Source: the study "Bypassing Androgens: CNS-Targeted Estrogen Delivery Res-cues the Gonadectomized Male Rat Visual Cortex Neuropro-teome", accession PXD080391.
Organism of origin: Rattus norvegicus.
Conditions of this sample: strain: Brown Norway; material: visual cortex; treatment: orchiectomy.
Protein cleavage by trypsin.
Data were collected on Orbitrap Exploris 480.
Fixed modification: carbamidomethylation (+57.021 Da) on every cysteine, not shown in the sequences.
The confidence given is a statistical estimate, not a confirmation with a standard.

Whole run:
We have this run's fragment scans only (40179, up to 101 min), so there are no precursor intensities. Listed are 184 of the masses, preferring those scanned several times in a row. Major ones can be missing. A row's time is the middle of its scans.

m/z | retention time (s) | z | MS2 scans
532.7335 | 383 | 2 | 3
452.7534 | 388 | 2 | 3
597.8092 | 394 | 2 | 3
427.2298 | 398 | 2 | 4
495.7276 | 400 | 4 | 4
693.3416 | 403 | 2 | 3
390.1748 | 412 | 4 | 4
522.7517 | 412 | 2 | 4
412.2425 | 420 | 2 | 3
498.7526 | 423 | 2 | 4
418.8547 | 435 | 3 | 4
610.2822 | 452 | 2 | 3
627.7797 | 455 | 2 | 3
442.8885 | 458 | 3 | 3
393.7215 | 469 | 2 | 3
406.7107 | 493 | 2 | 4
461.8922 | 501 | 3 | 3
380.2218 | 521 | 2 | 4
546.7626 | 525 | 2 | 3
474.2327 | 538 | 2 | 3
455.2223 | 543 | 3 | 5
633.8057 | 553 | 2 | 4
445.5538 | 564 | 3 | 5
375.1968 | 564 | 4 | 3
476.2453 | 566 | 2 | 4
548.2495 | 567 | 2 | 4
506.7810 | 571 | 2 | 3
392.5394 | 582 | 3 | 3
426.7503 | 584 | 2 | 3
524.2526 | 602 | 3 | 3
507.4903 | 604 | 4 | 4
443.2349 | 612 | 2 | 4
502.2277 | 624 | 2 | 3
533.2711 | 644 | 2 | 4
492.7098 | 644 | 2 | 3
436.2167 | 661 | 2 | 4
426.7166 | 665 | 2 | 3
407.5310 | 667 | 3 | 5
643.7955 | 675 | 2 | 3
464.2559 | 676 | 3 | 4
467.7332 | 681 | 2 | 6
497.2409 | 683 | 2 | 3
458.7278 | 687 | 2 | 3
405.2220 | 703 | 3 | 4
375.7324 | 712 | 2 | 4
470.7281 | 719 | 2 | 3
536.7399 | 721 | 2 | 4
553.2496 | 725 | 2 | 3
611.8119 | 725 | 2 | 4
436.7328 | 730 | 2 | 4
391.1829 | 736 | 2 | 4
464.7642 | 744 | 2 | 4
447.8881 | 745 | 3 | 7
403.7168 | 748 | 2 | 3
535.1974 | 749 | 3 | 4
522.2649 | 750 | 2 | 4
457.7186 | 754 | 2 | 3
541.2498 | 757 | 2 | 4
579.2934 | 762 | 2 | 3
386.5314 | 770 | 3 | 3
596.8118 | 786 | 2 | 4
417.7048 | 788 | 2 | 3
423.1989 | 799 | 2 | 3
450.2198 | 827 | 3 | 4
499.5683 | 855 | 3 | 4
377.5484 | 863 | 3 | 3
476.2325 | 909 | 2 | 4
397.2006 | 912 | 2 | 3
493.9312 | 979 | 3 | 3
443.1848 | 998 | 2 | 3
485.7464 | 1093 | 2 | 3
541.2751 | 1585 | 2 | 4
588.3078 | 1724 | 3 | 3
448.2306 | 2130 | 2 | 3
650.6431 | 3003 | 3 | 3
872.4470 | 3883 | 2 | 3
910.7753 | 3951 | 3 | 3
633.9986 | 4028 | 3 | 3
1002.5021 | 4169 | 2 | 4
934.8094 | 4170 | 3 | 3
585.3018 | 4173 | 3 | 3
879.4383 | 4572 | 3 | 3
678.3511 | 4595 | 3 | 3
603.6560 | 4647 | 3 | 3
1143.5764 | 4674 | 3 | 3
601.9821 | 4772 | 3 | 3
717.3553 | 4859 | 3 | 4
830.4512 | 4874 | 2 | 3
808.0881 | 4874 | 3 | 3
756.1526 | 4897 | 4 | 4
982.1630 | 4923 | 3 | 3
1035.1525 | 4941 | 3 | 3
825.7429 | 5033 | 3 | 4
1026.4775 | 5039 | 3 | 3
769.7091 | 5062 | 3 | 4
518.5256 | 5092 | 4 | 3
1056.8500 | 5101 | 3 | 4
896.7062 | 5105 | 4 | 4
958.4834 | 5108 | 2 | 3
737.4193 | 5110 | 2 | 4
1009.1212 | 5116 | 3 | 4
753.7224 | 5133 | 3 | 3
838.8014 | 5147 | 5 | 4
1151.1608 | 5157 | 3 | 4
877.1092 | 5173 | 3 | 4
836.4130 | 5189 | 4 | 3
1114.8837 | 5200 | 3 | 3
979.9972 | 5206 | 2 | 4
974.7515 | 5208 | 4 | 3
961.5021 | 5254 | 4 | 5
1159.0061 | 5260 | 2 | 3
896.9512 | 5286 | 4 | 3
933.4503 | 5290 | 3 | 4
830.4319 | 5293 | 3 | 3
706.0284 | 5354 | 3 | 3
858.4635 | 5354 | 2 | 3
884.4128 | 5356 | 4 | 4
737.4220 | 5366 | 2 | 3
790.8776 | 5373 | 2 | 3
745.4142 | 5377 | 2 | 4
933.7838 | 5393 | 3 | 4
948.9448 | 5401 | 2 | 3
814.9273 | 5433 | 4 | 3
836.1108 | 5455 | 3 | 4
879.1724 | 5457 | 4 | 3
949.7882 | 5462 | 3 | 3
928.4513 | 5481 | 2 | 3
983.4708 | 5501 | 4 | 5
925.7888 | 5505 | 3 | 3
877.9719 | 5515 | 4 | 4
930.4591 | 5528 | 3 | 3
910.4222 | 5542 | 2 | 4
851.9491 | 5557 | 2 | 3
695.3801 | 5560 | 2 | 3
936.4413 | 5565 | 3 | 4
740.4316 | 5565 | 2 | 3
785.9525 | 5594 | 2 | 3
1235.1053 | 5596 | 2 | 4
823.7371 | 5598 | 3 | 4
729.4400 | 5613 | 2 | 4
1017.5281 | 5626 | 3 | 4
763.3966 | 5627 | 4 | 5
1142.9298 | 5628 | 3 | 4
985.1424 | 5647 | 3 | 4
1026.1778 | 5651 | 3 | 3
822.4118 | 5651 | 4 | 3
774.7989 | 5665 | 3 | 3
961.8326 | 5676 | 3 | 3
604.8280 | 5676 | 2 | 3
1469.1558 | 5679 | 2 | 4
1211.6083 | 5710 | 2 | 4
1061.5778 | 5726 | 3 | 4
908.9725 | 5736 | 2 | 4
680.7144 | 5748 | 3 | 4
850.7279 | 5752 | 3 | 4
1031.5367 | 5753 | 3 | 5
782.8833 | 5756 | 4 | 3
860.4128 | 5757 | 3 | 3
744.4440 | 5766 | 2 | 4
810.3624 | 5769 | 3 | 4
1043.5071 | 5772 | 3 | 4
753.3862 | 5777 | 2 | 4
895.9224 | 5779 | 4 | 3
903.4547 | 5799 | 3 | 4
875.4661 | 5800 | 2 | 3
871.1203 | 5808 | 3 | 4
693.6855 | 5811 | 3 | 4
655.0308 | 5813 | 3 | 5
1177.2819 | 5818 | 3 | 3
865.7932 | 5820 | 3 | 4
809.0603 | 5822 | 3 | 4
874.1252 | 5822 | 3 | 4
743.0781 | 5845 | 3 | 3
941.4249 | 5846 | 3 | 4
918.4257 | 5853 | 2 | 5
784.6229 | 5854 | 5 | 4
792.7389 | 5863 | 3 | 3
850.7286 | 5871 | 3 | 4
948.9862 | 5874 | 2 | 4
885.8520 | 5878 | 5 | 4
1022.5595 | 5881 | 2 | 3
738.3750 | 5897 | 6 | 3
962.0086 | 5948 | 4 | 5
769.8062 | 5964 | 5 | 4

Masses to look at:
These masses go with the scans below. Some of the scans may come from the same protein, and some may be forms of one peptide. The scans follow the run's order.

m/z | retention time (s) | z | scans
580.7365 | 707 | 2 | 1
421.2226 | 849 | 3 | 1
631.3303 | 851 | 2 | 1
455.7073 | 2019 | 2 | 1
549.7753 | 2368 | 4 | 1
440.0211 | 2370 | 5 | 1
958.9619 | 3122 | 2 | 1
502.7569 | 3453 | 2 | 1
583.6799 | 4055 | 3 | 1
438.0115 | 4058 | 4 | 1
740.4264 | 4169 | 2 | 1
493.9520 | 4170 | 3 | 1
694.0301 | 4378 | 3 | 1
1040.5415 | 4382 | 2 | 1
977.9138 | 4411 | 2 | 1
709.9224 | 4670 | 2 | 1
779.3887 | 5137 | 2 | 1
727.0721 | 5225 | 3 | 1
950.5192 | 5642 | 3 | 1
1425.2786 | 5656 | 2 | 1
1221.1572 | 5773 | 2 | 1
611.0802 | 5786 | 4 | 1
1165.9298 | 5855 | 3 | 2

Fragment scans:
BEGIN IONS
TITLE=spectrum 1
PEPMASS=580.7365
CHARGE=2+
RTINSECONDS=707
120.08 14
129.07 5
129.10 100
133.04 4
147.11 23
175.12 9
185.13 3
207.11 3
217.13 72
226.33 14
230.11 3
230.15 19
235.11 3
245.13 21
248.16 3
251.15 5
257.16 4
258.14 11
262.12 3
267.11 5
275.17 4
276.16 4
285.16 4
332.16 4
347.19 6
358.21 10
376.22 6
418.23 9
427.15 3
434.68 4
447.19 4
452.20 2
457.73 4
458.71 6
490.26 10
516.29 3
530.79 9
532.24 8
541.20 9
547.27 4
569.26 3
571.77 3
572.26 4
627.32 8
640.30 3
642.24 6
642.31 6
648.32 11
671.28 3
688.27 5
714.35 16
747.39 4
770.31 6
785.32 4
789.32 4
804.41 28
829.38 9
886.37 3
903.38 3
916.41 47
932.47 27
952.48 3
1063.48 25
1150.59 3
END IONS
Potential peptides:
1. CPTCPTCHK (prob. 0.90)
Protein: Ig gamma-2B chain C region (Igh-1a, P20761)
Assignments:
m/z 129.10: y1-H2O
m/z 133.04: a1
m/z 147.11: y1
m/z 452.20: y7(2+)
m/z 642.31: y5
m/z 785.32: y6-NH3
m/z 886.37: y7-NH3
m/z 903.38: y7
Likely interfering peptide: TKQGVTEAAEK, 2+, precursor 581.31. Ions: b2 230.15, y2 276.16, y3 347.19, b3 358.21, y4 418.23, y5 547.27, y6 648.32, y7 747.39, y8 804.41, y9 932.47

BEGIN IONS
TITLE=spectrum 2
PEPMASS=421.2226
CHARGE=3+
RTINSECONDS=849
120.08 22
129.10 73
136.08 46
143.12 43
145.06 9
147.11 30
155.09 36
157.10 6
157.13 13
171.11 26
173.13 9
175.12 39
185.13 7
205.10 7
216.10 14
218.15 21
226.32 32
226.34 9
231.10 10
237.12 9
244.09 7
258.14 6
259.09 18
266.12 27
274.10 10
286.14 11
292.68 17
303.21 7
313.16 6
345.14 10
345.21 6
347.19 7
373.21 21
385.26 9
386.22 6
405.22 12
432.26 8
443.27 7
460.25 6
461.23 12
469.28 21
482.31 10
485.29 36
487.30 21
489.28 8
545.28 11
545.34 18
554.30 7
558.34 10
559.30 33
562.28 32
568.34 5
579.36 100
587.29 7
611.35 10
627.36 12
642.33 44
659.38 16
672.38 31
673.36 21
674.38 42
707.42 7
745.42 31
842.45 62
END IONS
Potential peptides:
1. HKGTYLTNEAK (prob. 0.90)
Protein: Cell adhesion molecule 2 (Cadm2, Q1WIM2)
Assignments:
m/z 129.10: y1-H2O
m/z 136.08: Imm-Y
m/z 147.11: y1
m/z 218.15: y2
m/z 347.19: y3
m/z 461.23: y4
m/z 559.30: a5
m/z 562.28: y5
m/z 587.29: b5

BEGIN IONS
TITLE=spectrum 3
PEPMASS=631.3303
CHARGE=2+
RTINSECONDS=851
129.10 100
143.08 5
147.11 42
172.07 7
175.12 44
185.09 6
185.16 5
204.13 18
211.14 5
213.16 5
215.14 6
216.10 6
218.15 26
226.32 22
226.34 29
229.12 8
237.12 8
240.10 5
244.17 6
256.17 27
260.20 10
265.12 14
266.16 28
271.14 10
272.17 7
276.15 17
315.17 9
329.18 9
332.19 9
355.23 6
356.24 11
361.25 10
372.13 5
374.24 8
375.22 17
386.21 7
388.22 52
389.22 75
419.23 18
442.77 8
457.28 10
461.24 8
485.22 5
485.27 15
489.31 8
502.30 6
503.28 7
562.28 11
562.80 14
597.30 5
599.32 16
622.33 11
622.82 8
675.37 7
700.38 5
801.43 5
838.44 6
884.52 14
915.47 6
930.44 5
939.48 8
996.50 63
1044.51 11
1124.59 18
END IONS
Same neutral mass as scan 2, in a different charge state and at about the same time. Shared peaks include that scan's y1, y2, y4 and y5.
Potential peptides:
1. HKGTYLTNEAK (prob. 0.99)
Protein: Cell adhesion molecule 2 (Cadm2, Q1WIM2)
Assignments:
m/z 129.10: y1-H2O
m/z 147.11: y1
m/z 218.15: y2
m/z 266.16: b2
m/z 329.18: y3-H2O
m/z 461.24: y4
m/z 562.28: y5
m/z 562.80: y10(2+)
m/z 622.33: p-H2O(2+)
m/z 622.82: p-NH3(2+)
m/z 675.37: y6
m/z 700.38: b6
m/z 801.43: b7
m/z 838.44: y7
m/z 915.47: b8
m/z 939.48: y8
m/z 996.50: y9
m/z 1044.51: b9
m/z 1124.59: y10

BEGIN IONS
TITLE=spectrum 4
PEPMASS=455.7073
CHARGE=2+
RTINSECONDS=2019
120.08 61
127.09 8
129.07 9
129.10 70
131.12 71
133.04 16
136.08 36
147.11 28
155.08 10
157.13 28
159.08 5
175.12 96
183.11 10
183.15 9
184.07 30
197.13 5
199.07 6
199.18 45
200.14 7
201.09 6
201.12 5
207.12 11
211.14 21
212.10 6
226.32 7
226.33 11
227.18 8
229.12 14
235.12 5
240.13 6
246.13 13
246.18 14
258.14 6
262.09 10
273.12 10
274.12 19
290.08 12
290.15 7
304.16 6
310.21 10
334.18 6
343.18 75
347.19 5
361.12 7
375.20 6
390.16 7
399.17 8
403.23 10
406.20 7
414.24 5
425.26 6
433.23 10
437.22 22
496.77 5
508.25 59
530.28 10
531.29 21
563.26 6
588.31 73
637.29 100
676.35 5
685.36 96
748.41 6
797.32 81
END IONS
Potential peptides:
1. LCEAFDR (prob. 0.99)
Protein: 55 kDa erythrocyte membrane protein (Mpp1, Q6F6B2)
Assignments:
m/z 120.08: Imm-F
m/z 133.04: Imm-C(cam)
m/z 175.12: y1
m/z 246.13: a2
m/z 273.12: y2-NH3
m/z 274.12: b2
m/z 290.15: y2
m/z 361.12: internal-CEA
m/z 390.16: y6-H2O(2+)
m/z 399.17: y6(2+)
m/z 437.22: y3
m/z 508.25: y4
m/z 637.29: y5
m/z 797.32: y6
Likely interfering peptide: IIPGGVAER, 2+, precursor 456.27. Ions: b2 227.18, y2 304.16, y3 375.20, y5 531.29, y6 588.31, y7 685.36

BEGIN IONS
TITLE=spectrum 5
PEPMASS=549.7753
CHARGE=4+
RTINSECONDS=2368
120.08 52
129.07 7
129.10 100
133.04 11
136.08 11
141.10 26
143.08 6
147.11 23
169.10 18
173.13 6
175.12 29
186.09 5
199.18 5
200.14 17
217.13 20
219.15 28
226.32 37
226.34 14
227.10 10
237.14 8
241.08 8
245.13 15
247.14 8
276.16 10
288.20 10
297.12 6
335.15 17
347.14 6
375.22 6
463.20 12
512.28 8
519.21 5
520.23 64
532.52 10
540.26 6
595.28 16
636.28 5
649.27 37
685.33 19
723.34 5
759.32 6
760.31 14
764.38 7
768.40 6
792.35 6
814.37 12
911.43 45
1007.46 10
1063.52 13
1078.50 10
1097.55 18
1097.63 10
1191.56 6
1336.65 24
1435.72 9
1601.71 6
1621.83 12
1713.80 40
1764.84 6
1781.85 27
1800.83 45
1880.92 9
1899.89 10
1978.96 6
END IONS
Potential peptides:
1. APFVCSVVHEGLHNHHVEK (prob. 0.99)
Protein: Ig gamma-2B chain C region (Igh-1a, P20761)
Assignments:
m/z 120.08: Imm-F
m/z 129.10: y1-H2O
m/z 133.04: Imm-C(cam)
m/z 141.10: a2
m/z 147.11: y1
m/z 169.10: b2
m/z 276.16: y2
m/z 347.14: internal-VCS
m/z 375.22: y3
m/z 512.28: y4
m/z 911.43: b16(2+)
m/z 1336.65: y11
m/z 1435.72: y12
m/z 1621.83: y14
m/z 1764.84: y15-NH3
m/z 1781.85: y15
m/z 1880.92: y16
Likely interfering peptide: AKCFEKNEAIQAAHDSVAQEGQCR, 5+, precursor 550.26. Ions: y1 175.12, b2 200.14, y2 335.15, y3 463.20, y4 520.23, b5 636.28, y5 649.27, b6 764.38, b8 1007.46, b9 1078.50, b15 1713.80, b16 1800.83, b17 1899.89

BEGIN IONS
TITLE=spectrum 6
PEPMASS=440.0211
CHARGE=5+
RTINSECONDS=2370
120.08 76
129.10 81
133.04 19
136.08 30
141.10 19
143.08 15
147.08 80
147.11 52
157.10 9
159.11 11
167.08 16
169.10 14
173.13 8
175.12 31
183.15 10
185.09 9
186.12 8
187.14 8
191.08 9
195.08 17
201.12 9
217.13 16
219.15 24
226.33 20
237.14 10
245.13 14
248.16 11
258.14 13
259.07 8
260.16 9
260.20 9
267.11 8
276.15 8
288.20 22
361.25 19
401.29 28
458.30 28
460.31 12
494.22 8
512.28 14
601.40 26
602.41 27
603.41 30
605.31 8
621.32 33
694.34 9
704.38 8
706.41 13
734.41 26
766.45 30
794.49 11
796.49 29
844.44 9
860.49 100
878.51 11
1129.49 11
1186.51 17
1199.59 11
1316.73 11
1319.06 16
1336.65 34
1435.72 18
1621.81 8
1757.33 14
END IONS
Same neutral mass as scan 5, in a different charge state and at about the same time. Recurring here: scan 5's b2, y1, y2, y4, y11, y12 and y14.
Potential peptides:
1. APFVCSVVHEGLHNHHVEK (prob. 0.90)
Protein: Ig gamma-2B chain C region (Igh-1a, P20761)
Assignments:
m/z 120.08: Imm-F
m/z 129.10: y1-H2O
m/z 133.04: Imm-C(cam)
m/z 141.10: a2
m/z 147.11: y1
m/z 169.10: b2
m/z 258.14: y2-H2O
m/z 276.15: y2
m/z 512.28: y4
m/z 1199.59: y10
m/z 1336.65: y11
m/z 1435.72: y12
m/z 1621.81: y14

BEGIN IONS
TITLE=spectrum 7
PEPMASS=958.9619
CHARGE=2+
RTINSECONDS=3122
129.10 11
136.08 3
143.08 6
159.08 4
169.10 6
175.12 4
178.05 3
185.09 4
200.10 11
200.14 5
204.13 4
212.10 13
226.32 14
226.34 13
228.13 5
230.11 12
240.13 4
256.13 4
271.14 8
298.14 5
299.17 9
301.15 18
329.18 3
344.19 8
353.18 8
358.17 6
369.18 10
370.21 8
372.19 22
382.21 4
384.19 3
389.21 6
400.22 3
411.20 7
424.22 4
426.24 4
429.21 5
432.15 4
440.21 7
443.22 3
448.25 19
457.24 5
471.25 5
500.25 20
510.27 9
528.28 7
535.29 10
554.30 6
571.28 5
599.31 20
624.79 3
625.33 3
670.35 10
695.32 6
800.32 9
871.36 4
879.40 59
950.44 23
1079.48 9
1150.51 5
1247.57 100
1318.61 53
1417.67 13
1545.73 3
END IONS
Potential peptides:
1. AASAAQVAPAEAPSCSPFGK (prob. 0.99)
Protein: 55 kDa erythrocyte membrane protein (Mpp1, Q6F6B2)
Assignments:
m/z 129.10: y1-H2O
m/z 143.08: b2
m/z 159.08: internal-AS
m/z 169.10: internal-AP
m/z 185.09: internal-PS
m/z 200.10: internal-AQ
m/z 200.14: internal-QV-CO
m/z 204.13: y2
m/z 212.10: b3-H2O
m/z 228.13: internal-QV
m/z 230.11: b3
m/z 240.13: internal-APA
m/z 256.13: internal-APS
m/z 271.14: internal-AAQ
m/z 298.14: internal-PAE
m/z 299.17: internal-AQV
m/z 301.15: b4
m/z 344.19: a5
m/z 358.17: internal-SAAQ
m/z 369.18: internal-APAE
m/z 370.21: internal-AAQV
m/z 372.19: b5
m/z 432.15: internal-PSCS
m/z 448.25: y4
m/z 500.25: b6
m/z 535.29: y5
m/z 599.31: b7
m/z 670.35: b8
m/z 695.32: y6
m/z 879.40: y8
m/z 950.44: y9
m/z 1079.48: y10
m/z 1150.51: y11
m/z 1247.57: y12
m/z 1318.61: y13
m/z 1417.67: y14
m/z 1545.73: y15

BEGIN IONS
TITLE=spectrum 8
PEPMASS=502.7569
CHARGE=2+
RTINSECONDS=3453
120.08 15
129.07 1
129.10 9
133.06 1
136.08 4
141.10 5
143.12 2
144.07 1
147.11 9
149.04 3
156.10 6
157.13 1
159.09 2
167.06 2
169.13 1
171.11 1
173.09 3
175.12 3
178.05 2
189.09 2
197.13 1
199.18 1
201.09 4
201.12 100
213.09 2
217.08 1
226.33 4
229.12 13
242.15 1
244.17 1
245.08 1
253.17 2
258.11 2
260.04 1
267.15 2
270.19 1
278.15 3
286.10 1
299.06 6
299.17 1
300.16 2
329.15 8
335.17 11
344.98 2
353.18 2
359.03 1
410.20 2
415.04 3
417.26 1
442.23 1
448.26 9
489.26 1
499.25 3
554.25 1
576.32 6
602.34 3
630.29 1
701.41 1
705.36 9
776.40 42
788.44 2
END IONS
Potential peptides:
1. DIAEQLGMK (prob. 0.99)
Protein: NADH dehydrogenase [ubiquinone] 1 alpha subcomplex subunit 10, mitochondrial (Ndufa10, Q561S0)
Assignments:
m/z 129.10: y1-H2O
m/z 143.12: internal-LG-CO
m/z 147.11: y1
m/z 171.11: internal-LG
m/z 173.09: internal-AE-CO
m/z 201.09: internal-AE
m/z 201.12: a2
m/z 229.12: b2
m/z 242.15: internal-QL
m/z 258.11: internal-EQ
m/z 278.15: y2
m/z 299.17: internal-QLG
m/z 300.16: b3
m/z 329.15: internal-AEQ
m/z 335.17: y3
m/z 353.18: y6(2+)
m/z 442.23: internal-IAEQ
m/z 448.26: y4
m/z 576.32: y5
m/z 705.36: y6
m/z 776.40: y7

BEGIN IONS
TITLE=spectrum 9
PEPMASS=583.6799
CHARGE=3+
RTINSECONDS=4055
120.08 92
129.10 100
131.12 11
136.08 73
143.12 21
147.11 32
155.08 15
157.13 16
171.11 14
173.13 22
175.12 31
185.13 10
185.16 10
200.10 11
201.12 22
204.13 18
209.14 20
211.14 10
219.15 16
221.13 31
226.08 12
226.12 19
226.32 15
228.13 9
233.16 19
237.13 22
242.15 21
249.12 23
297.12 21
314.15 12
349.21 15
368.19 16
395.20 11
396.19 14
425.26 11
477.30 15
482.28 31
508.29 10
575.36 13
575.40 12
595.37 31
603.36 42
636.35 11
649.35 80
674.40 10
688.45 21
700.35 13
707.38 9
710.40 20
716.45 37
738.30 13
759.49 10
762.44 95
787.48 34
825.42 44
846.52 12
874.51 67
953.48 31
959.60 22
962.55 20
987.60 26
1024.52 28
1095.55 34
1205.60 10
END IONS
Potential peptides:
1. LRYGLLASILGDKTTK (prob. 0.99)
Protein: NADH dehydrogenase [ubiquinone] 1 alpha subcomplex subunit 10, mitochondrial (Ndufa10, Q561S0)
Assignments:
m/z 129.10: y1-H2O
m/z 136.08: Imm-Y
m/z 147.11: y1
m/z 349.21: y3
m/z 477.30: y4
m/z 575.36: a5
m/z 603.36: b5
m/z 649.35: y6
m/z 688.45: a6
m/z 716.45: b6
m/z 759.49: a7
m/z 762.44: y7
m/z 787.48: b7
m/z 846.52: a8
m/z 874.51: b8
m/z 959.60: a9
m/z 962.55: y9
m/z 987.60: b9
Likely interfering peptide: QNAVLQAAQDDLGHLR, 3+, precursor 583.64. Ions: y1 175.12, b3 314.15, y3 425.26, y4 482.28, y5 595.37, y6 710.40, y7 825.42, y8 953.48, y9 1024.52, y10 1095.55

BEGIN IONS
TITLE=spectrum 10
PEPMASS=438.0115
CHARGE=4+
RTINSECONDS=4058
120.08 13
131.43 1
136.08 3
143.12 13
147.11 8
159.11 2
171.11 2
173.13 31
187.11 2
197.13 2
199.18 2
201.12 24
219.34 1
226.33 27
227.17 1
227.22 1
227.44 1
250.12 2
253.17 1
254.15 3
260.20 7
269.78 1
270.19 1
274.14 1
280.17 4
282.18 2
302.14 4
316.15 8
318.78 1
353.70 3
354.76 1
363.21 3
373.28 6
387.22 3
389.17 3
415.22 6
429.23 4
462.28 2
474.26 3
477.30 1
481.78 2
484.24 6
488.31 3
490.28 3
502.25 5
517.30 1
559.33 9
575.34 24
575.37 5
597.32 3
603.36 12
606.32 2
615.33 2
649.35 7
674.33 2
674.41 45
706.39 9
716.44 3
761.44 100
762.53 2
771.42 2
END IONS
Same neutral mass as scan 9, in a different charge state and at about the same time. The peaks in common include that scan's b5, b6, y1, y4 and y6.
Potential peptides:
1. LRYGLLASILGDKTTK (prob. 0.90)
Protein: NADH dehydrogenase [ubiquinone] 1 alpha subcomplex subunit 10, mitochondrial (Ndufa10, Q561S0)
Assignments:
m/z 136.08: Imm-Y
m/z 147.11: y1
m/z 253.17: b2-NH3
m/z 270.19: b2
m/z 477.30: y4
m/z 481.78: y9(2+)
m/z 490.28: b4
m/z 517.30: y10(2+)
m/z 575.37: a5
m/z 603.36: b5
m/z 649.35: y6
m/z 716.44: b6
Likely interfering peptide: ISVSDLLK, 2+, precursor 437.76. Ions: b2 201.12, y2 260.20, y3 373.28, b4 387.22, y4 488.31, b5 502.25, y5 575.34, b6 615.33, y6 674.41, y7 761.44

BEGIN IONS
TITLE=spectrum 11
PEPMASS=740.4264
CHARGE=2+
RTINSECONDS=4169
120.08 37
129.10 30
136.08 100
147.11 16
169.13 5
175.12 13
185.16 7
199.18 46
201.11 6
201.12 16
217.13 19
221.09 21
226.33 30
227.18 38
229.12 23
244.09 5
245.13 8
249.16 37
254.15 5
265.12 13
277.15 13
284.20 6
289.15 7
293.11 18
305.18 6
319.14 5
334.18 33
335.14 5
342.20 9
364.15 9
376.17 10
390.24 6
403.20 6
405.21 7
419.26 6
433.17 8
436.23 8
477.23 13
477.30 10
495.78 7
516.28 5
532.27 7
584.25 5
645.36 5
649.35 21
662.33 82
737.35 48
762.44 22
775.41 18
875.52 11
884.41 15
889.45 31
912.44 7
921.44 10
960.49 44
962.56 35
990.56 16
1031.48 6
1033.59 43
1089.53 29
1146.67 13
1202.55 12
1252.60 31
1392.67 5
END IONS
Against scan 10, this peptide measures about 269.18 Da lighter. Recurring here: scan 10's y1, y4 and y6. Shifted by that mass: scan 10's b4 to 221.09 (b2 here), b5 to 334.18 (b3 here).
Potential peptides:
1. YGLLASILGDKTTK (prob. 0.99)
Protein: NADH dehydrogenase [ubiquinone] 1 alpha subcomplex subunit 10, mitochondrial (Ndufa10, Q561S0)
Assignments:
m/z 129.10: y1-H2O
m/z 136.08: Imm-Y
m/z 147.11: y1
m/z 221.09: b2
m/z 284.20: internal-GLL
m/z 334.18: b3
m/z 477.30: y4
m/z 649.35: y6
m/z 762.44: y7
m/z 875.52: y8
m/z 962.56: y9
m/z 1033.59: y10
m/z 1146.67: y11
Likely interfering peptide: LLYEANLPENFR, 2+, precursor 739.89. Ions: y1 175.12, b2 227.18, b3 390.24, y3 436.23, y5 662.33, y6 775.41, y7 889.45, y8 960.49, y9 1089.53, y10 1252.60

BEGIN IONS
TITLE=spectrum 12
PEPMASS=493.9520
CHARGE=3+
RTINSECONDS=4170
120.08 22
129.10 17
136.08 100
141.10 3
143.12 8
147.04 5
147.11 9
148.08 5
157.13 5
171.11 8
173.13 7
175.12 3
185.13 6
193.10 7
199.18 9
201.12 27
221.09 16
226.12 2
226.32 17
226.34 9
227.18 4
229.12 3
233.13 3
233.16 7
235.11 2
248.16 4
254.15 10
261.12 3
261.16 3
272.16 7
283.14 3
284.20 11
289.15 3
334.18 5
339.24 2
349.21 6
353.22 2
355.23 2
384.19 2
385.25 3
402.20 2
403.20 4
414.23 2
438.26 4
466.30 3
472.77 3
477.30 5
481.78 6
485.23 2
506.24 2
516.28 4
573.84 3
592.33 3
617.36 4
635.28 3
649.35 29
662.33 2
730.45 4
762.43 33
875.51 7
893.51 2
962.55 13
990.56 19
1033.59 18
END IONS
Same neutral mass as scan 11, at another charge and at about the same time. Shared peaks include that scan's b3, y1, y4, y6, y7, y8, y9 and y10.
Potential peptides:
1. YGLLASILGDKTTK (prob. 0.99)
Protein: NADH dehydrogenase [ubiquinone] 1 alpha subcomplex subunit 10, mitochondrial (Ndufa10, Q561S0)
Assignments:
m/z 129.10: y1-H2O
m/z 136.08: Imm-Y
m/z 143.12: internal-GL-CO
m/z 147.11: y1
m/z 157.13: internal-LA-CO
m/z 171.11: internal-GL
m/z 173.13: internal-SI-CO
m/z 185.13: internal-LA
m/z 193.10: a2
m/z 199.18: internal-LL-CO
m/z 201.12: internal-SI
m/z 221.09: b2
m/z 227.18: internal-LL
m/z 248.16: y2
m/z 254.15: internal-LAS-H2O
m/z 272.16: internal-LAS
m/z 284.20: internal-GLL
m/z 334.18: b3
m/z 349.21: y3
m/z 355.23: internal-GLLA
m/z 385.25: internal-LLAS
m/z 402.20: internal-GDKT
m/z 414.23: internal-LGDK
m/z 438.26: y8(2+)
m/z 472.77: y9-H2O(2+)
m/z 477.30: y4
m/z 481.78: y9(2+)
m/z 573.84: y11(2+)
m/z 592.33: y5
m/z 649.35: y6
m/z 762.43: y7
m/z 875.51: y8
m/z 962.55: y9
m/z 1033.59: y10
Likely interfering peptide: DILFPYIKENVK, 3+, precursor 493.61. Ions: b2 229.12, y5 617.36, y6 730.45, y7 893.51, b8 990.56

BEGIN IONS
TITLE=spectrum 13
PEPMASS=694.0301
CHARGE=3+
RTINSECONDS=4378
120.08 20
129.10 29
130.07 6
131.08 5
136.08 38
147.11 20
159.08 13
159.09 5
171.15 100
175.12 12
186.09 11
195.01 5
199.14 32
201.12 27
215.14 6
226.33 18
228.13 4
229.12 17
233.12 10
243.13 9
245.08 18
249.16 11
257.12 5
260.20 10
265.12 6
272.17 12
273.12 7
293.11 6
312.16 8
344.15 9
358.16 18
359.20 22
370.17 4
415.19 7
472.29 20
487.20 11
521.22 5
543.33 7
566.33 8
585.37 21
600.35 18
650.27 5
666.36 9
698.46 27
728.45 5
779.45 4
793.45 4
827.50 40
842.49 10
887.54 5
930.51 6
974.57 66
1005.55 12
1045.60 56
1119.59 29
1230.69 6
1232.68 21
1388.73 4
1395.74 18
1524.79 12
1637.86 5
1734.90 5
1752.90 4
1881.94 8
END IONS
Potential peptides:
1. VVEDIEYLNYNKGPWLK (prob. 0.99)
Protein: NADH dehydrogenase [ubiquinone] 1 alpha subcomplex subunit 10, mitochondrial (Ndufa10, Q561S0)
Assignments:
m/z 129.10: y1-H2O
m/z 136.08: Imm-Y
m/z 147.11: y1
m/z 159.09: Imm-W
m/z 171.15: a2
m/z 199.14: b2
m/z 260.20: y2
m/z 358.16: internal-EDI
m/z 487.20: internal-EDIE
m/z 521.22: internal-DIEY
m/z 543.33: y4
m/z 600.35: y5
m/z 728.45: y6
m/z 842.49: y7
m/z 1005.55: y8
m/z 1119.59: y9
m/z 1232.68: y10
m/z 1395.74: y11
m/z 1524.79: y12
m/z 1637.86: y13
m/z 1734.90: y14-H2O
m/z 1752.90: y14
m/z 1881.94: y15
Likely interfering peptide: ASGQAFELILSPR, 2+, precursor 694.88. Ions: b2 159.08, y1 175.12, y2 272.17, y3 359.20, b5 415.19, y4 472.29, y5 585.37, y6 698.46, y7 827.50, y8 974.57, y9 1045.60, y11 1230.69

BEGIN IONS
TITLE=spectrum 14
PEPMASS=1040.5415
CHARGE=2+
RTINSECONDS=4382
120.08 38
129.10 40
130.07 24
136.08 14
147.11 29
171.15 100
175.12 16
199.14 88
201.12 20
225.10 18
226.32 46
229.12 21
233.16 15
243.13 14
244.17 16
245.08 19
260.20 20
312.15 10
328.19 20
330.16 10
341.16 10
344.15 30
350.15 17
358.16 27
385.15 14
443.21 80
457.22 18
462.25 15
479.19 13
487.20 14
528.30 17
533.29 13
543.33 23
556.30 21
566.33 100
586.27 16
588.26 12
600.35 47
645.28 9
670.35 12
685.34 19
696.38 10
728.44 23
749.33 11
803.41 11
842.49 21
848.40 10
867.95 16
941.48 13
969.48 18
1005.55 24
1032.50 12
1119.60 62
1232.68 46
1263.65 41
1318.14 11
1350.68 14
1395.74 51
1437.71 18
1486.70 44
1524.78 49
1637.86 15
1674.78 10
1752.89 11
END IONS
The same neutral mass as scan 13, at another charge and at about the same time. Shared peaks include that scan's y7, y8, y9, y10, y11, y12, y13 and y14.
Potential peptides:
1. VVEDIEYLNYNKGPWLK (prob. 0.99)
Protein: NADH dehydrogenase [ubiquinone] 1 alpha subcomplex subunit 10, mitochondrial (Ndufa10, Q561S0)
Assignments:
m/z 129.10: y1-H2O
m/z 136.08: Imm-Y
m/z 147.11: y1
m/z 171.15: a2
m/z 199.14: b2
m/z 201.12: internal-VE-CO
m/z 229.12: internal-VE
m/z 243.13: internal-IE
m/z 245.08: internal-ED
m/z 260.20: y2
m/z 328.19: b3
m/z 341.16: internal-GPW
m/z 344.15: internal-VED
m/z 358.16: internal-EDI
m/z 443.21: b4
m/z 487.20: internal-EDIE
m/z 528.30: a5
m/z 543.33: y4
m/z 556.30: b5
m/z 600.35: y5
m/z 685.34: b6
m/z 728.44: y6
m/z 842.49: y7
m/z 848.40: b7
m/z 867.95: y14-H2O(2+)
m/z 941.48: y15(2+)
m/z 1005.55: y8
m/z 1119.60: y9
m/z 1232.68: y10
m/z 1395.74: y11
m/z 1524.78: y12
m/z 1637.86: y13
m/z 1752.89: y14
Likely interfering peptide: EWSLESSPAQNWTPPQPK, 2+, precursor 1041.51. Ions: y2 244.17, y5 566.33, b5 645.28, y11 1263.65, y12 1350.68, y13 1437.71

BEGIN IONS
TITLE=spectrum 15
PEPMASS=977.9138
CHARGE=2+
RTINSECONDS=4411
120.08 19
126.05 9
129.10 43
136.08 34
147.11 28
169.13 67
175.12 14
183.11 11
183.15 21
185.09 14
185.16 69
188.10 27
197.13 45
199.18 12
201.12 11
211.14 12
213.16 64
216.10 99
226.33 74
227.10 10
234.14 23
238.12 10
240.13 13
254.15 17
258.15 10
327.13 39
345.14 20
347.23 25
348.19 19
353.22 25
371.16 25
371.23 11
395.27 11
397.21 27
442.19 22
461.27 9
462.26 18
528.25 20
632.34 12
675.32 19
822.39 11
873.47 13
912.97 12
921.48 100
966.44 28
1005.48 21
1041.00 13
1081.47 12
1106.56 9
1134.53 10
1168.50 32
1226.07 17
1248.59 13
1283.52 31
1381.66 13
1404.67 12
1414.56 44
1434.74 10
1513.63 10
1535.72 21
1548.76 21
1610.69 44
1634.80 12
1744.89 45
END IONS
Potential peptides:
1. NTEPVMDSDGSFFMYSK (prob. 0.99)
Protein: Ig gamma-2B chain C region (Igh-1a, P20761)
Assignments:
m/z 120.08: Imm-F
m/z 129.10: y1-H2O
m/z 136.08: Imm-Y
m/z 147.11: y1
m/z 188.10: a2
m/z 216.10: b2
m/z 234.14: y2
m/z 327.13: b3-H2O
m/z 345.14: b3
m/z 397.21: y3
m/z 442.19: b4
m/z 528.25: y4
m/z 675.32: y5
m/z 822.39: y6
m/z 966.44: y8
m/z 1081.47: y9
m/z 1168.50: y10
m/z 1283.52: y11
m/z 1414.56: y12
m/z 1513.63: y13
m/z 1610.69: y14

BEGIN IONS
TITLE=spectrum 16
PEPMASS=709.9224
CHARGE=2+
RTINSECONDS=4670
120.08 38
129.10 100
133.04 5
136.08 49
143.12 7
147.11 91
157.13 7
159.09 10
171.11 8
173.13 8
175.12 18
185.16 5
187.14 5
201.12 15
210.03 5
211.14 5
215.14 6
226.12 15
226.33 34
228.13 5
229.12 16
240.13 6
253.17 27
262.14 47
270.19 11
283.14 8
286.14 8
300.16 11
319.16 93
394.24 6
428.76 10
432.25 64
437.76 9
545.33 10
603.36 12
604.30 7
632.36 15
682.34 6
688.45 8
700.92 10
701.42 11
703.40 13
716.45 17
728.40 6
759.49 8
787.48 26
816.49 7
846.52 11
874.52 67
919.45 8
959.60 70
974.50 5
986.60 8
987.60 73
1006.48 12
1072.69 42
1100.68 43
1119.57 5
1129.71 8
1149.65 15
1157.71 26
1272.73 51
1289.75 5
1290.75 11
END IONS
Relative to scan 10, this peptide measures about 330.19 Da lighter. The peaks in common include scan 10's b2, b5, b6 and y1. Moved by the same mass: scan 10's y6 to 319.16 (y3 here).
Potential peptides:
1. LRYGLLASILGDK (prob. 0.99)
Protein: NADH dehydrogenase [ubiquinone] 1 alpha subcomplex subunit 10, mitochondrial (Ndufa10, Q561S0)
Assignments:
m/z 129.10: y1-H2O
m/z 136.08: Imm-Y
m/z 143.12: internal-GL-CO
m/z 147.11: y1
m/z 171.11: internal-GL
m/z 173.13: internal-SI-CO
m/z 201.12: internal-SI
m/z 253.17: b2-NH3
m/z 262.14: y2
m/z 270.19: b2
m/z 286.14: internal-LGD
m/z 319.16: y3
m/z 394.24: b7(2+)
m/z 428.76: b8-H2O(2+)
m/z 432.25: y4
m/z 437.76: b8(2+)
m/z 545.33: y5
m/z 603.36: b5
m/z 632.36: y6
m/z 688.45: a6
m/z 700.92: p-H2O(2+)
m/z 701.42: p-NH3(2+)
m/z 703.40: y7
m/z 716.45: b6
m/z 759.49: a7
m/z 787.48: b7
m/z 816.49: y8
m/z 846.52: a8
m/z 874.52: b8
m/z 959.60: a9
m/z 986.60: y10
m/z 987.60: b9
m/z 1072.69: a10
m/z 1100.68: b10
m/z 1129.71: a11
m/z 1149.65: y11
m/z 1157.71: b11
m/z 1272.73: b12

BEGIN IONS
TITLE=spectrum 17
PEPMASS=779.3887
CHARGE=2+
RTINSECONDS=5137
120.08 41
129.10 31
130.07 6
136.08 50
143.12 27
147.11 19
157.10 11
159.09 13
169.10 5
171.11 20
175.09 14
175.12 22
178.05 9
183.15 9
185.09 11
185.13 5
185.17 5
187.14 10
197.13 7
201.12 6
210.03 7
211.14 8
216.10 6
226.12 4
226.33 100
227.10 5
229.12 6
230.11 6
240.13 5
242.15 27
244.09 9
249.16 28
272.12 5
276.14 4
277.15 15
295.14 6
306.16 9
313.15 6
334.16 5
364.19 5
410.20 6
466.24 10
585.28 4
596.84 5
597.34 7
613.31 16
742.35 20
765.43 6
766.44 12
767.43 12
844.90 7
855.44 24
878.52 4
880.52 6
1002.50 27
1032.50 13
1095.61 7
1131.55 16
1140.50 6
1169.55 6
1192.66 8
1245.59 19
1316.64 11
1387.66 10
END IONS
Potential peptides:
1. GIAANEFLEFGSFR (prob. 0.99)
Protein: 55 kDa erythrocyte membrane protein (Mpp1, Q6F6B2)
Assignments:
m/z 120.08: Imm-F
m/z 143.12: a2
m/z 171.11: b2
m/z 175.12: y1
m/z 242.15: b3
m/z 410.20: b5-NH3
m/z 466.24: y4
m/z 613.31: y5
m/z 742.35: y6
m/z 855.44: y7
m/z 1002.50: y8
m/z 1131.55: y9
m/z 1245.59: y10
m/z 1387.66: y12

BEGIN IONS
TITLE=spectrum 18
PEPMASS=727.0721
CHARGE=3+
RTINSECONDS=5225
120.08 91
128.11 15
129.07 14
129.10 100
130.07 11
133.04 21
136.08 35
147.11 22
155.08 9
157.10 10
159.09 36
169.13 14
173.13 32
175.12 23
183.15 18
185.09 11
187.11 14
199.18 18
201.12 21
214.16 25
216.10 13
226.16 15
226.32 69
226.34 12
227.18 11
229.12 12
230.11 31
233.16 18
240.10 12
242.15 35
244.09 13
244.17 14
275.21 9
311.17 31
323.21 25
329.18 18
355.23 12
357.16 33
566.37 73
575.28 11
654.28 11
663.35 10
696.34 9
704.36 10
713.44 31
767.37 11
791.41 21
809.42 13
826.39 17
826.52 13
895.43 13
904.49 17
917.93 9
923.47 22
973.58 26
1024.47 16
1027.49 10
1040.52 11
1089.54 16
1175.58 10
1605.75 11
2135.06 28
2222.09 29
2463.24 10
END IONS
Potential peptides:
1. CPVPELLGGPSVFIFPPKPK (prob. 0.99)
Protein: Ig gamma-2B chain C region (Igh-1a, P20761)
Assignments:
m/z 120.08: Imm-F
m/z 129.10: y1-H2O
m/z 133.04: a1
m/z 147.11: y1
m/z 226.16: y2-H2O
m/z 244.17: y2
m/z 323.21: internal-PPK
m/z 355.23: y3-NH3
m/z 357.16: b3
m/z 566.37: y5
m/z 696.34: b6
m/z 713.44: y6
m/z 791.41: b7-H2O
m/z 809.42: b7
m/z 826.52: y7
m/z 923.47: b9
m/z 973.58: y8
m/z 1089.54: b11-H2O
Likely interfering peptide: VTQILQSPAFREDLECLIQEQMKK, 4+, precursor 726.88. Ions: b2 201.12, y2 275.21, b3 329.18, y5 663.35, y7 904.49, y17 2135.06, y18 2222.09, y20 2463.24

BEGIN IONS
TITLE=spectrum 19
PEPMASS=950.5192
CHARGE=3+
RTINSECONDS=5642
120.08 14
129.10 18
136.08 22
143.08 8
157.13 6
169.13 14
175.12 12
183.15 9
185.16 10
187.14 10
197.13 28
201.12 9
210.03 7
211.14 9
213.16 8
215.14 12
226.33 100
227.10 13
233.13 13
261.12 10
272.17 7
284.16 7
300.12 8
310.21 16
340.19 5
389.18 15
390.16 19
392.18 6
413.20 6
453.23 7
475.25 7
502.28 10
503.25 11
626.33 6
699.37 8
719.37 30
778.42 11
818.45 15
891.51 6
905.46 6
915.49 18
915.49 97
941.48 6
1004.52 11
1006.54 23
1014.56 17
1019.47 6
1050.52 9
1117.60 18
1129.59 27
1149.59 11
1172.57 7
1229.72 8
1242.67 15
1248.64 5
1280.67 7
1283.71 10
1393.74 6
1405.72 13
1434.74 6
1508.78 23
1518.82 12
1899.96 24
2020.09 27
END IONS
Potential peptides:
1. LTLPEYLPPHAVIYIDVPVSEIQSR (prob. 0.90)
Protein: NADH dehydrogenase [ubiquinone] 1 alpha subcomplex subunit 10, mitochondrial (Ndufa10, Q561S0)
Assignments:
m/z 136.08: Imm-Y
m/z 175.12: y1
m/z 187.14: a2
m/z 197.13: b2-H2O
m/z 215.14: b2
m/z 284.16: internal-PVS
m/z 310.21: b3-H2O
m/z 340.19: internal-LPE
m/z 390.16: internal-PEY
m/z 392.18: internal-YID
m/z 413.20: internal-PVSE
m/z 502.28: internal-PPHAV
m/z 503.25: internal-LPEY
m/z 699.37: b6-H2O
m/z 719.37: y6
m/z 915.49: y8
m/z 1014.56: y9
m/z 1129.59: y10
m/z 1242.67: y11
m/z 1518.82: y13
m/z 2020.09: y18

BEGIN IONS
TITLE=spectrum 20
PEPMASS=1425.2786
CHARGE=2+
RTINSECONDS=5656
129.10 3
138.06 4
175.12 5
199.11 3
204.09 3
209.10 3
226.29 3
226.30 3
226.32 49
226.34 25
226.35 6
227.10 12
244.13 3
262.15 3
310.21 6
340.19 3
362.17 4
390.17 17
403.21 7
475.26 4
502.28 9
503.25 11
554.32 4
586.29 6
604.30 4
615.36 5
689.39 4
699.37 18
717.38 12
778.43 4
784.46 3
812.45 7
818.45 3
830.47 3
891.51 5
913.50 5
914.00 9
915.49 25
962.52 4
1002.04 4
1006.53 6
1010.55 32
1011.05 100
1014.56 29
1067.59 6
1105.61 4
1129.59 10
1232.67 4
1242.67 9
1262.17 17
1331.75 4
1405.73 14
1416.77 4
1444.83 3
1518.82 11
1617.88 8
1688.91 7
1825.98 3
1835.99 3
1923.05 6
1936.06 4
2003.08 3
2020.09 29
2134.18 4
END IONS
Same neutral mass as scan 19, at another charge and at about the same time. The peaks in common include that scan's y1, y8, y9, y10, y11, y13 and y18.
Potential peptides:
1. LTLPEYLPPHAVIYIDVPVSEIQSR (prob. 0.99)
Protein: NADH dehydrogenase [ubiquinone] 1 alpha subcomplex subunit 10, mitochondrial (Ndufa10, Q561S0)
Assignments:
m/z 175.12: y1
m/z 199.11: internal-PE-CO
m/z 209.10: internal-HA
m/z 227.10: internal-PE
m/z 262.15: y2
m/z 310.21: b3-H2O
m/z 340.19: internal-LPE
m/z 390.17: internal-PEY
m/z 403.21: internal-PPHA
m/z 502.28: internal-PPHAV
m/z 503.25: internal-LPEY
m/z 554.32: b5
m/z 615.36: internal-PPHAVI
m/z 689.39: a6
m/z 699.37: b6-H2O
m/z 717.38: b6
m/z 812.45: b7-H2O
m/z 830.47: b7
m/z 913.50: y16(2+)
m/z 914.00: y16(2+) iso1
m/z 915.49: y8
m/z 1010.55: y18(2+)
m/z 1014.56: y9
m/z 1129.59: y10
m/z 1232.67: b11
m/z 1242.67: y11
m/z 1331.75: b12
m/z 1405.73: y12
m/z 1416.77: p-NH3(2+)
m/z 1444.83: b13
m/z 1518.82: y13
m/z 1617.88: y14
m/z 1688.91: y15
m/z 1825.98: y16
m/z 1835.99: b16
m/z 1923.05: y17
m/z 2020.09: y18

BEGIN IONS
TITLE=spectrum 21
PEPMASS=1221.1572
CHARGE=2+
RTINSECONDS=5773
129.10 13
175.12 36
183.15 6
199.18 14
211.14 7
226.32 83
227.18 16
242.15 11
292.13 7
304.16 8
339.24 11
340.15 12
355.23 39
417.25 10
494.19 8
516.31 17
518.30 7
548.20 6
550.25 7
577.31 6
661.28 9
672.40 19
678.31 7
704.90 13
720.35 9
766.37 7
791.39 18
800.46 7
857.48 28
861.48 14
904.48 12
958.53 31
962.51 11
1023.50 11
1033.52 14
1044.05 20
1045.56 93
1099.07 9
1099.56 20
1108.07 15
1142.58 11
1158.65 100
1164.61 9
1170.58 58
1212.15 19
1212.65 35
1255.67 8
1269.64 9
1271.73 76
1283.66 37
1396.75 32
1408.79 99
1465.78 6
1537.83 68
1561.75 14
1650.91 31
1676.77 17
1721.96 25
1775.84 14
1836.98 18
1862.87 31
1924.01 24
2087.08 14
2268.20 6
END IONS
Potential peptides:
1. LLQYSDALEHLLSTGQGVVLER (prob. 0.99)
Protein: NADH dehydrogenase [ubiquinone] 1 alpha subcomplex subunit 10, mitochondrial (Ndufa10, Q561S0)
Assignments:
m/z 175.12: y1
m/z 199.18: a2
m/z 227.18: b2
m/z 242.15: internal-LQ
m/z 292.13: internal-QY
m/z 304.16: y2
m/z 355.23: b3
m/z 417.25: y3
m/z 494.19: internal-QYSD
m/z 516.31: y4
m/z 518.30: b4
m/z 672.40: y6
m/z 704.90: y13(2+)
m/z 720.35: b6
m/z 791.39: b7
m/z 800.46: y7
m/z 857.48: y8
m/z 861.48: y16(2+)
m/z 904.48: b8
m/z 958.53: y9
m/z 962.51: y18(2+)
m/z 1033.52: b9
m/z 1044.05: y19(2+)
m/z 1045.56: y10
m/z 1099.07: y20-H2O(2+)
m/z 1099.56: y20-NH3(2+)
m/z 1108.07: y20(2+)
m/z 1142.58: a10
m/z 1158.65: y11
m/z 1164.61: y21(2+)
m/z 1170.58: b10
m/z 1212.15: p-H2O(2+)
m/z 1212.65: p-NH3(2+)
m/z 1255.67: a11
m/z 1271.73: y12
m/z 1283.66: b11
m/z 1396.75: b12
m/z 1408.79: y13
m/z 1537.83: y14
m/z 1650.91: y15
m/z 1721.96: y16
m/z 1836.98: y17
m/z 1924.01: y18
m/z 2087.08: y19

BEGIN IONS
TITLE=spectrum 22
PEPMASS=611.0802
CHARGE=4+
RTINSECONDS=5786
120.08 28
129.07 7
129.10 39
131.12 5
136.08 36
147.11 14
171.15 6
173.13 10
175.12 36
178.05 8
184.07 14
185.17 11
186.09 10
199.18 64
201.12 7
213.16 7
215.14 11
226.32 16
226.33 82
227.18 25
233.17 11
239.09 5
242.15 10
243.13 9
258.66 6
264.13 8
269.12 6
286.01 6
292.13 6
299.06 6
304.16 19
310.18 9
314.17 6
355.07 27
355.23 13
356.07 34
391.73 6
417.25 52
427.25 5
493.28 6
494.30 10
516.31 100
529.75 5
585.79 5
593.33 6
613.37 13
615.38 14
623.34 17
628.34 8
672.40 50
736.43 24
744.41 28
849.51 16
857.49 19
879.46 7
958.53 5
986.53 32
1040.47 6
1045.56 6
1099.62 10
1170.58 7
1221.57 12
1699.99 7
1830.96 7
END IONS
The same neutral mass as scan 21, at another charge and at about the same time. Shared peaks include scan 21's y1, y2, y3, y4, y6, y8, y9 and y10.
Potential peptides:
1. LLQYSDALEHLLSTGQGVVLER (prob. 0.99)
Protein: NADH dehydrogenase [ubiquinone] 1 alpha subcomplex subunit 10, mitochondrial (Ndufa10, Q561S0)
Assignments:
m/z 136.08: Imm-Y
m/z 173.13: internal-LS-CO
m/z 175.12: y1
m/z 185.17: internal-VL-CO
m/z 186.09: internal-GQ
m/z 199.18: a2
m/z 201.12: internal-LS
m/z 213.16: internal-VL
m/z 215.14: internal-LE-CO
m/z 227.18: b2
m/z 242.15: internal-LQ
m/z 243.13: internal-LE
m/z 258.66: y4(2+)
m/z 264.13: internal-QY-CO
m/z 292.13: internal-QY
m/z 304.16: y2
m/z 314.17: internal-ALE
m/z 355.23: b3
m/z 391.73: y7-H2O(2+)
m/z 417.25: y3
m/z 493.28: internal-LEHL
m/z 516.31: y4
m/z 585.79: b10(2+)
m/z 615.38: y5
m/z 672.40: y6
m/z 857.49: y8
m/z 958.53: y9
m/z 1045.56: y10
m/z 1170.58: b10

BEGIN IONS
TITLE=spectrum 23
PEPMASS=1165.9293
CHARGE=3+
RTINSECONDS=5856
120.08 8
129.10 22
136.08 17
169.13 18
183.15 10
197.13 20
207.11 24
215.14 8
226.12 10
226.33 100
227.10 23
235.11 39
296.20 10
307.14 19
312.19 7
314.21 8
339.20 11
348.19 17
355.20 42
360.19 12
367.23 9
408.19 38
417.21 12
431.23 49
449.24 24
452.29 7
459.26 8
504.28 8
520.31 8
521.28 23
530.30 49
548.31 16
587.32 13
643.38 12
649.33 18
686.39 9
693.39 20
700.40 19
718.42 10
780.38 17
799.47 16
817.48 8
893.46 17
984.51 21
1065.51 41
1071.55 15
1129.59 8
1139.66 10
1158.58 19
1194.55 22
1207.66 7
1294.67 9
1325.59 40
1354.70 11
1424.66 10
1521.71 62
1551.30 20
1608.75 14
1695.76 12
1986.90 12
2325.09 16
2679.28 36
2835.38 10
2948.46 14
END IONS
Potential peptides:
1. AYLTVLGVPEKPQISGFSSPVMEGDLMQLTCK (prob. 0.99)
Protein: Cell adhesion molecule 2 (Cadm2, Q1WIM2)
Assignments:
m/z 120.08: Imm-F
m/z 129.10: y1-H2O
m/z 136.08: Imm-Y
m/z 169.13: internal-VP-CO
m/z 197.13: internal-VP
m/z 207.11: a2
m/z 215.14: internal-LT
m/z 226.12: internal-PQ
m/z 227.10: internal-PE
m/z 235.11: b2
m/z 296.20: internal-LTV-H2O
m/z 307.14: y2
m/z 314.21: internal-LTV
m/z 339.20: internal-PQI
m/z 348.19: b3
m/z 355.20: internal-PEK
m/z 367.23: internal-LGVP
m/z 408.19: y3
m/z 431.23: b4-H2O
m/z 449.24: b4
m/z 520.31: a5
m/z 521.28: y4
m/z 530.30: b5-H2O
m/z 548.31: b5
m/z 643.38: b6-H2O
m/z 649.33: y5
m/z 693.39: internal-PEKPQI
m/z 700.40: b7-H2O
m/z 718.42: b7
m/z 780.38: y6
m/z 799.47: b8-H2O
m/z 817.48: b8
m/z 893.46: y7
m/z 1065.51: y9
m/z 1194.55: y10
m/z 1325.59: y11
m/z 1424.66: y12
m/z 1521.71: y13
m/z 1608.75: y14
m/z 1695.76: y15
m/z 1986.90: y18
m/z 2325.09: y21
m/z 2679.28: y24
m/z 2835.38: y26
m/z 2948.46: y27

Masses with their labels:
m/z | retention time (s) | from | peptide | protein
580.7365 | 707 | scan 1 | CPTCPTCHK | Igh-1a
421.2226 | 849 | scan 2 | HKGTYLTNEAK | Cadm2
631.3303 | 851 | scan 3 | HKGTYLTNEAK | Cadm2
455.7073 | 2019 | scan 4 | LCEAFDR | Mpp1
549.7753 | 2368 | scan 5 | APFVCSVVHEGLHNHHVEK | Igh-1a
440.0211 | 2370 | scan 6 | APFVCSVVHEGLHNHHVEK | Igh-1a
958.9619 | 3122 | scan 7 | AASAAQVAPAEAPSCSPFGK | Mpp1
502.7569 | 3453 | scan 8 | DIAEQLGMK | Ndufa10
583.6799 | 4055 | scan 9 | LRYGLLASILGDKTTK | Ndufa10
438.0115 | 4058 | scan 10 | LRYGLLASILGDKTTK | Ndufa10
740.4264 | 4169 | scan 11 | YGLLASILGDKTTK | Ndufa10
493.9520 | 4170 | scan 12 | YGLLASILGDKTTK | Ndufa10
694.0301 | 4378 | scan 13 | VVEDIEYLNYNKGPWLK | Ndufa10
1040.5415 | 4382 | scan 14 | VVEDIEYLNYNKGPWLK | Ndufa10
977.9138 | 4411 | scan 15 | NTEPVMDSDGSFFMYSK | Igh-1a
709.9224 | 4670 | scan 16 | LRYGLLASILGDK | Ndufa10
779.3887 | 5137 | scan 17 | GIAANEFLEFGSFR | Mpp1
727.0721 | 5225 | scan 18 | CPVPELLGGPSVFIFPPKPK | Igh-1a
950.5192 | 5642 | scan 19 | LTLPEYLPPHAVIYIDVPVSEIQSR | Ndufa10
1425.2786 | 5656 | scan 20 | LTLPEYLPPHAVIYIDVPVSEIQSR | Ndufa10
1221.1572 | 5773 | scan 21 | LLQYSDALEHLLSTGQGVVLER | Ndufa10
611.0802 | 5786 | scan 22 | LLQYSDALEHLLSTGQGVVLER | Ndufa10
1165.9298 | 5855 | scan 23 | AYLTVLGVPEKPQISGFSSPVMEGDLMQLTCK | Cadm2

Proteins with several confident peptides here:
- Scans 1, 5, 6, 15 and 18: 4 peptides of Ig gamma-2B chain C region (Igh-1a, P20761). These scans cover residues 106-134, 279-295 and 307-325 of its 333 residues.
- Scans 2, 3 and 23: 2 peptides of Cell adhesion molecule 2 (Cadm2, Q1WIM2). These scans cover residues 116-147 and 395-405 of its 435 residues.
- Scans 4, 7 and 17: 3 peptides of 55 kDa erythrocyte membrane protein (Mpp1, Q6F6B2). These scans cover residues 229-248, 343-356 and 447-453 of its 467 residues.
- Scans 8, 9, 10, 11, 12, 13, 14, 16, 19, 20, 21 and 22: 7 peptides of NADH dehydrogenase [ubiquinone] 1 alpha subcomplex subunit 10, mitochondrial (Ndufa10, Q561S0). These scans cover residues 36-51, 76-84, 140-161, 193-217 and 269-285 of its 355 residues.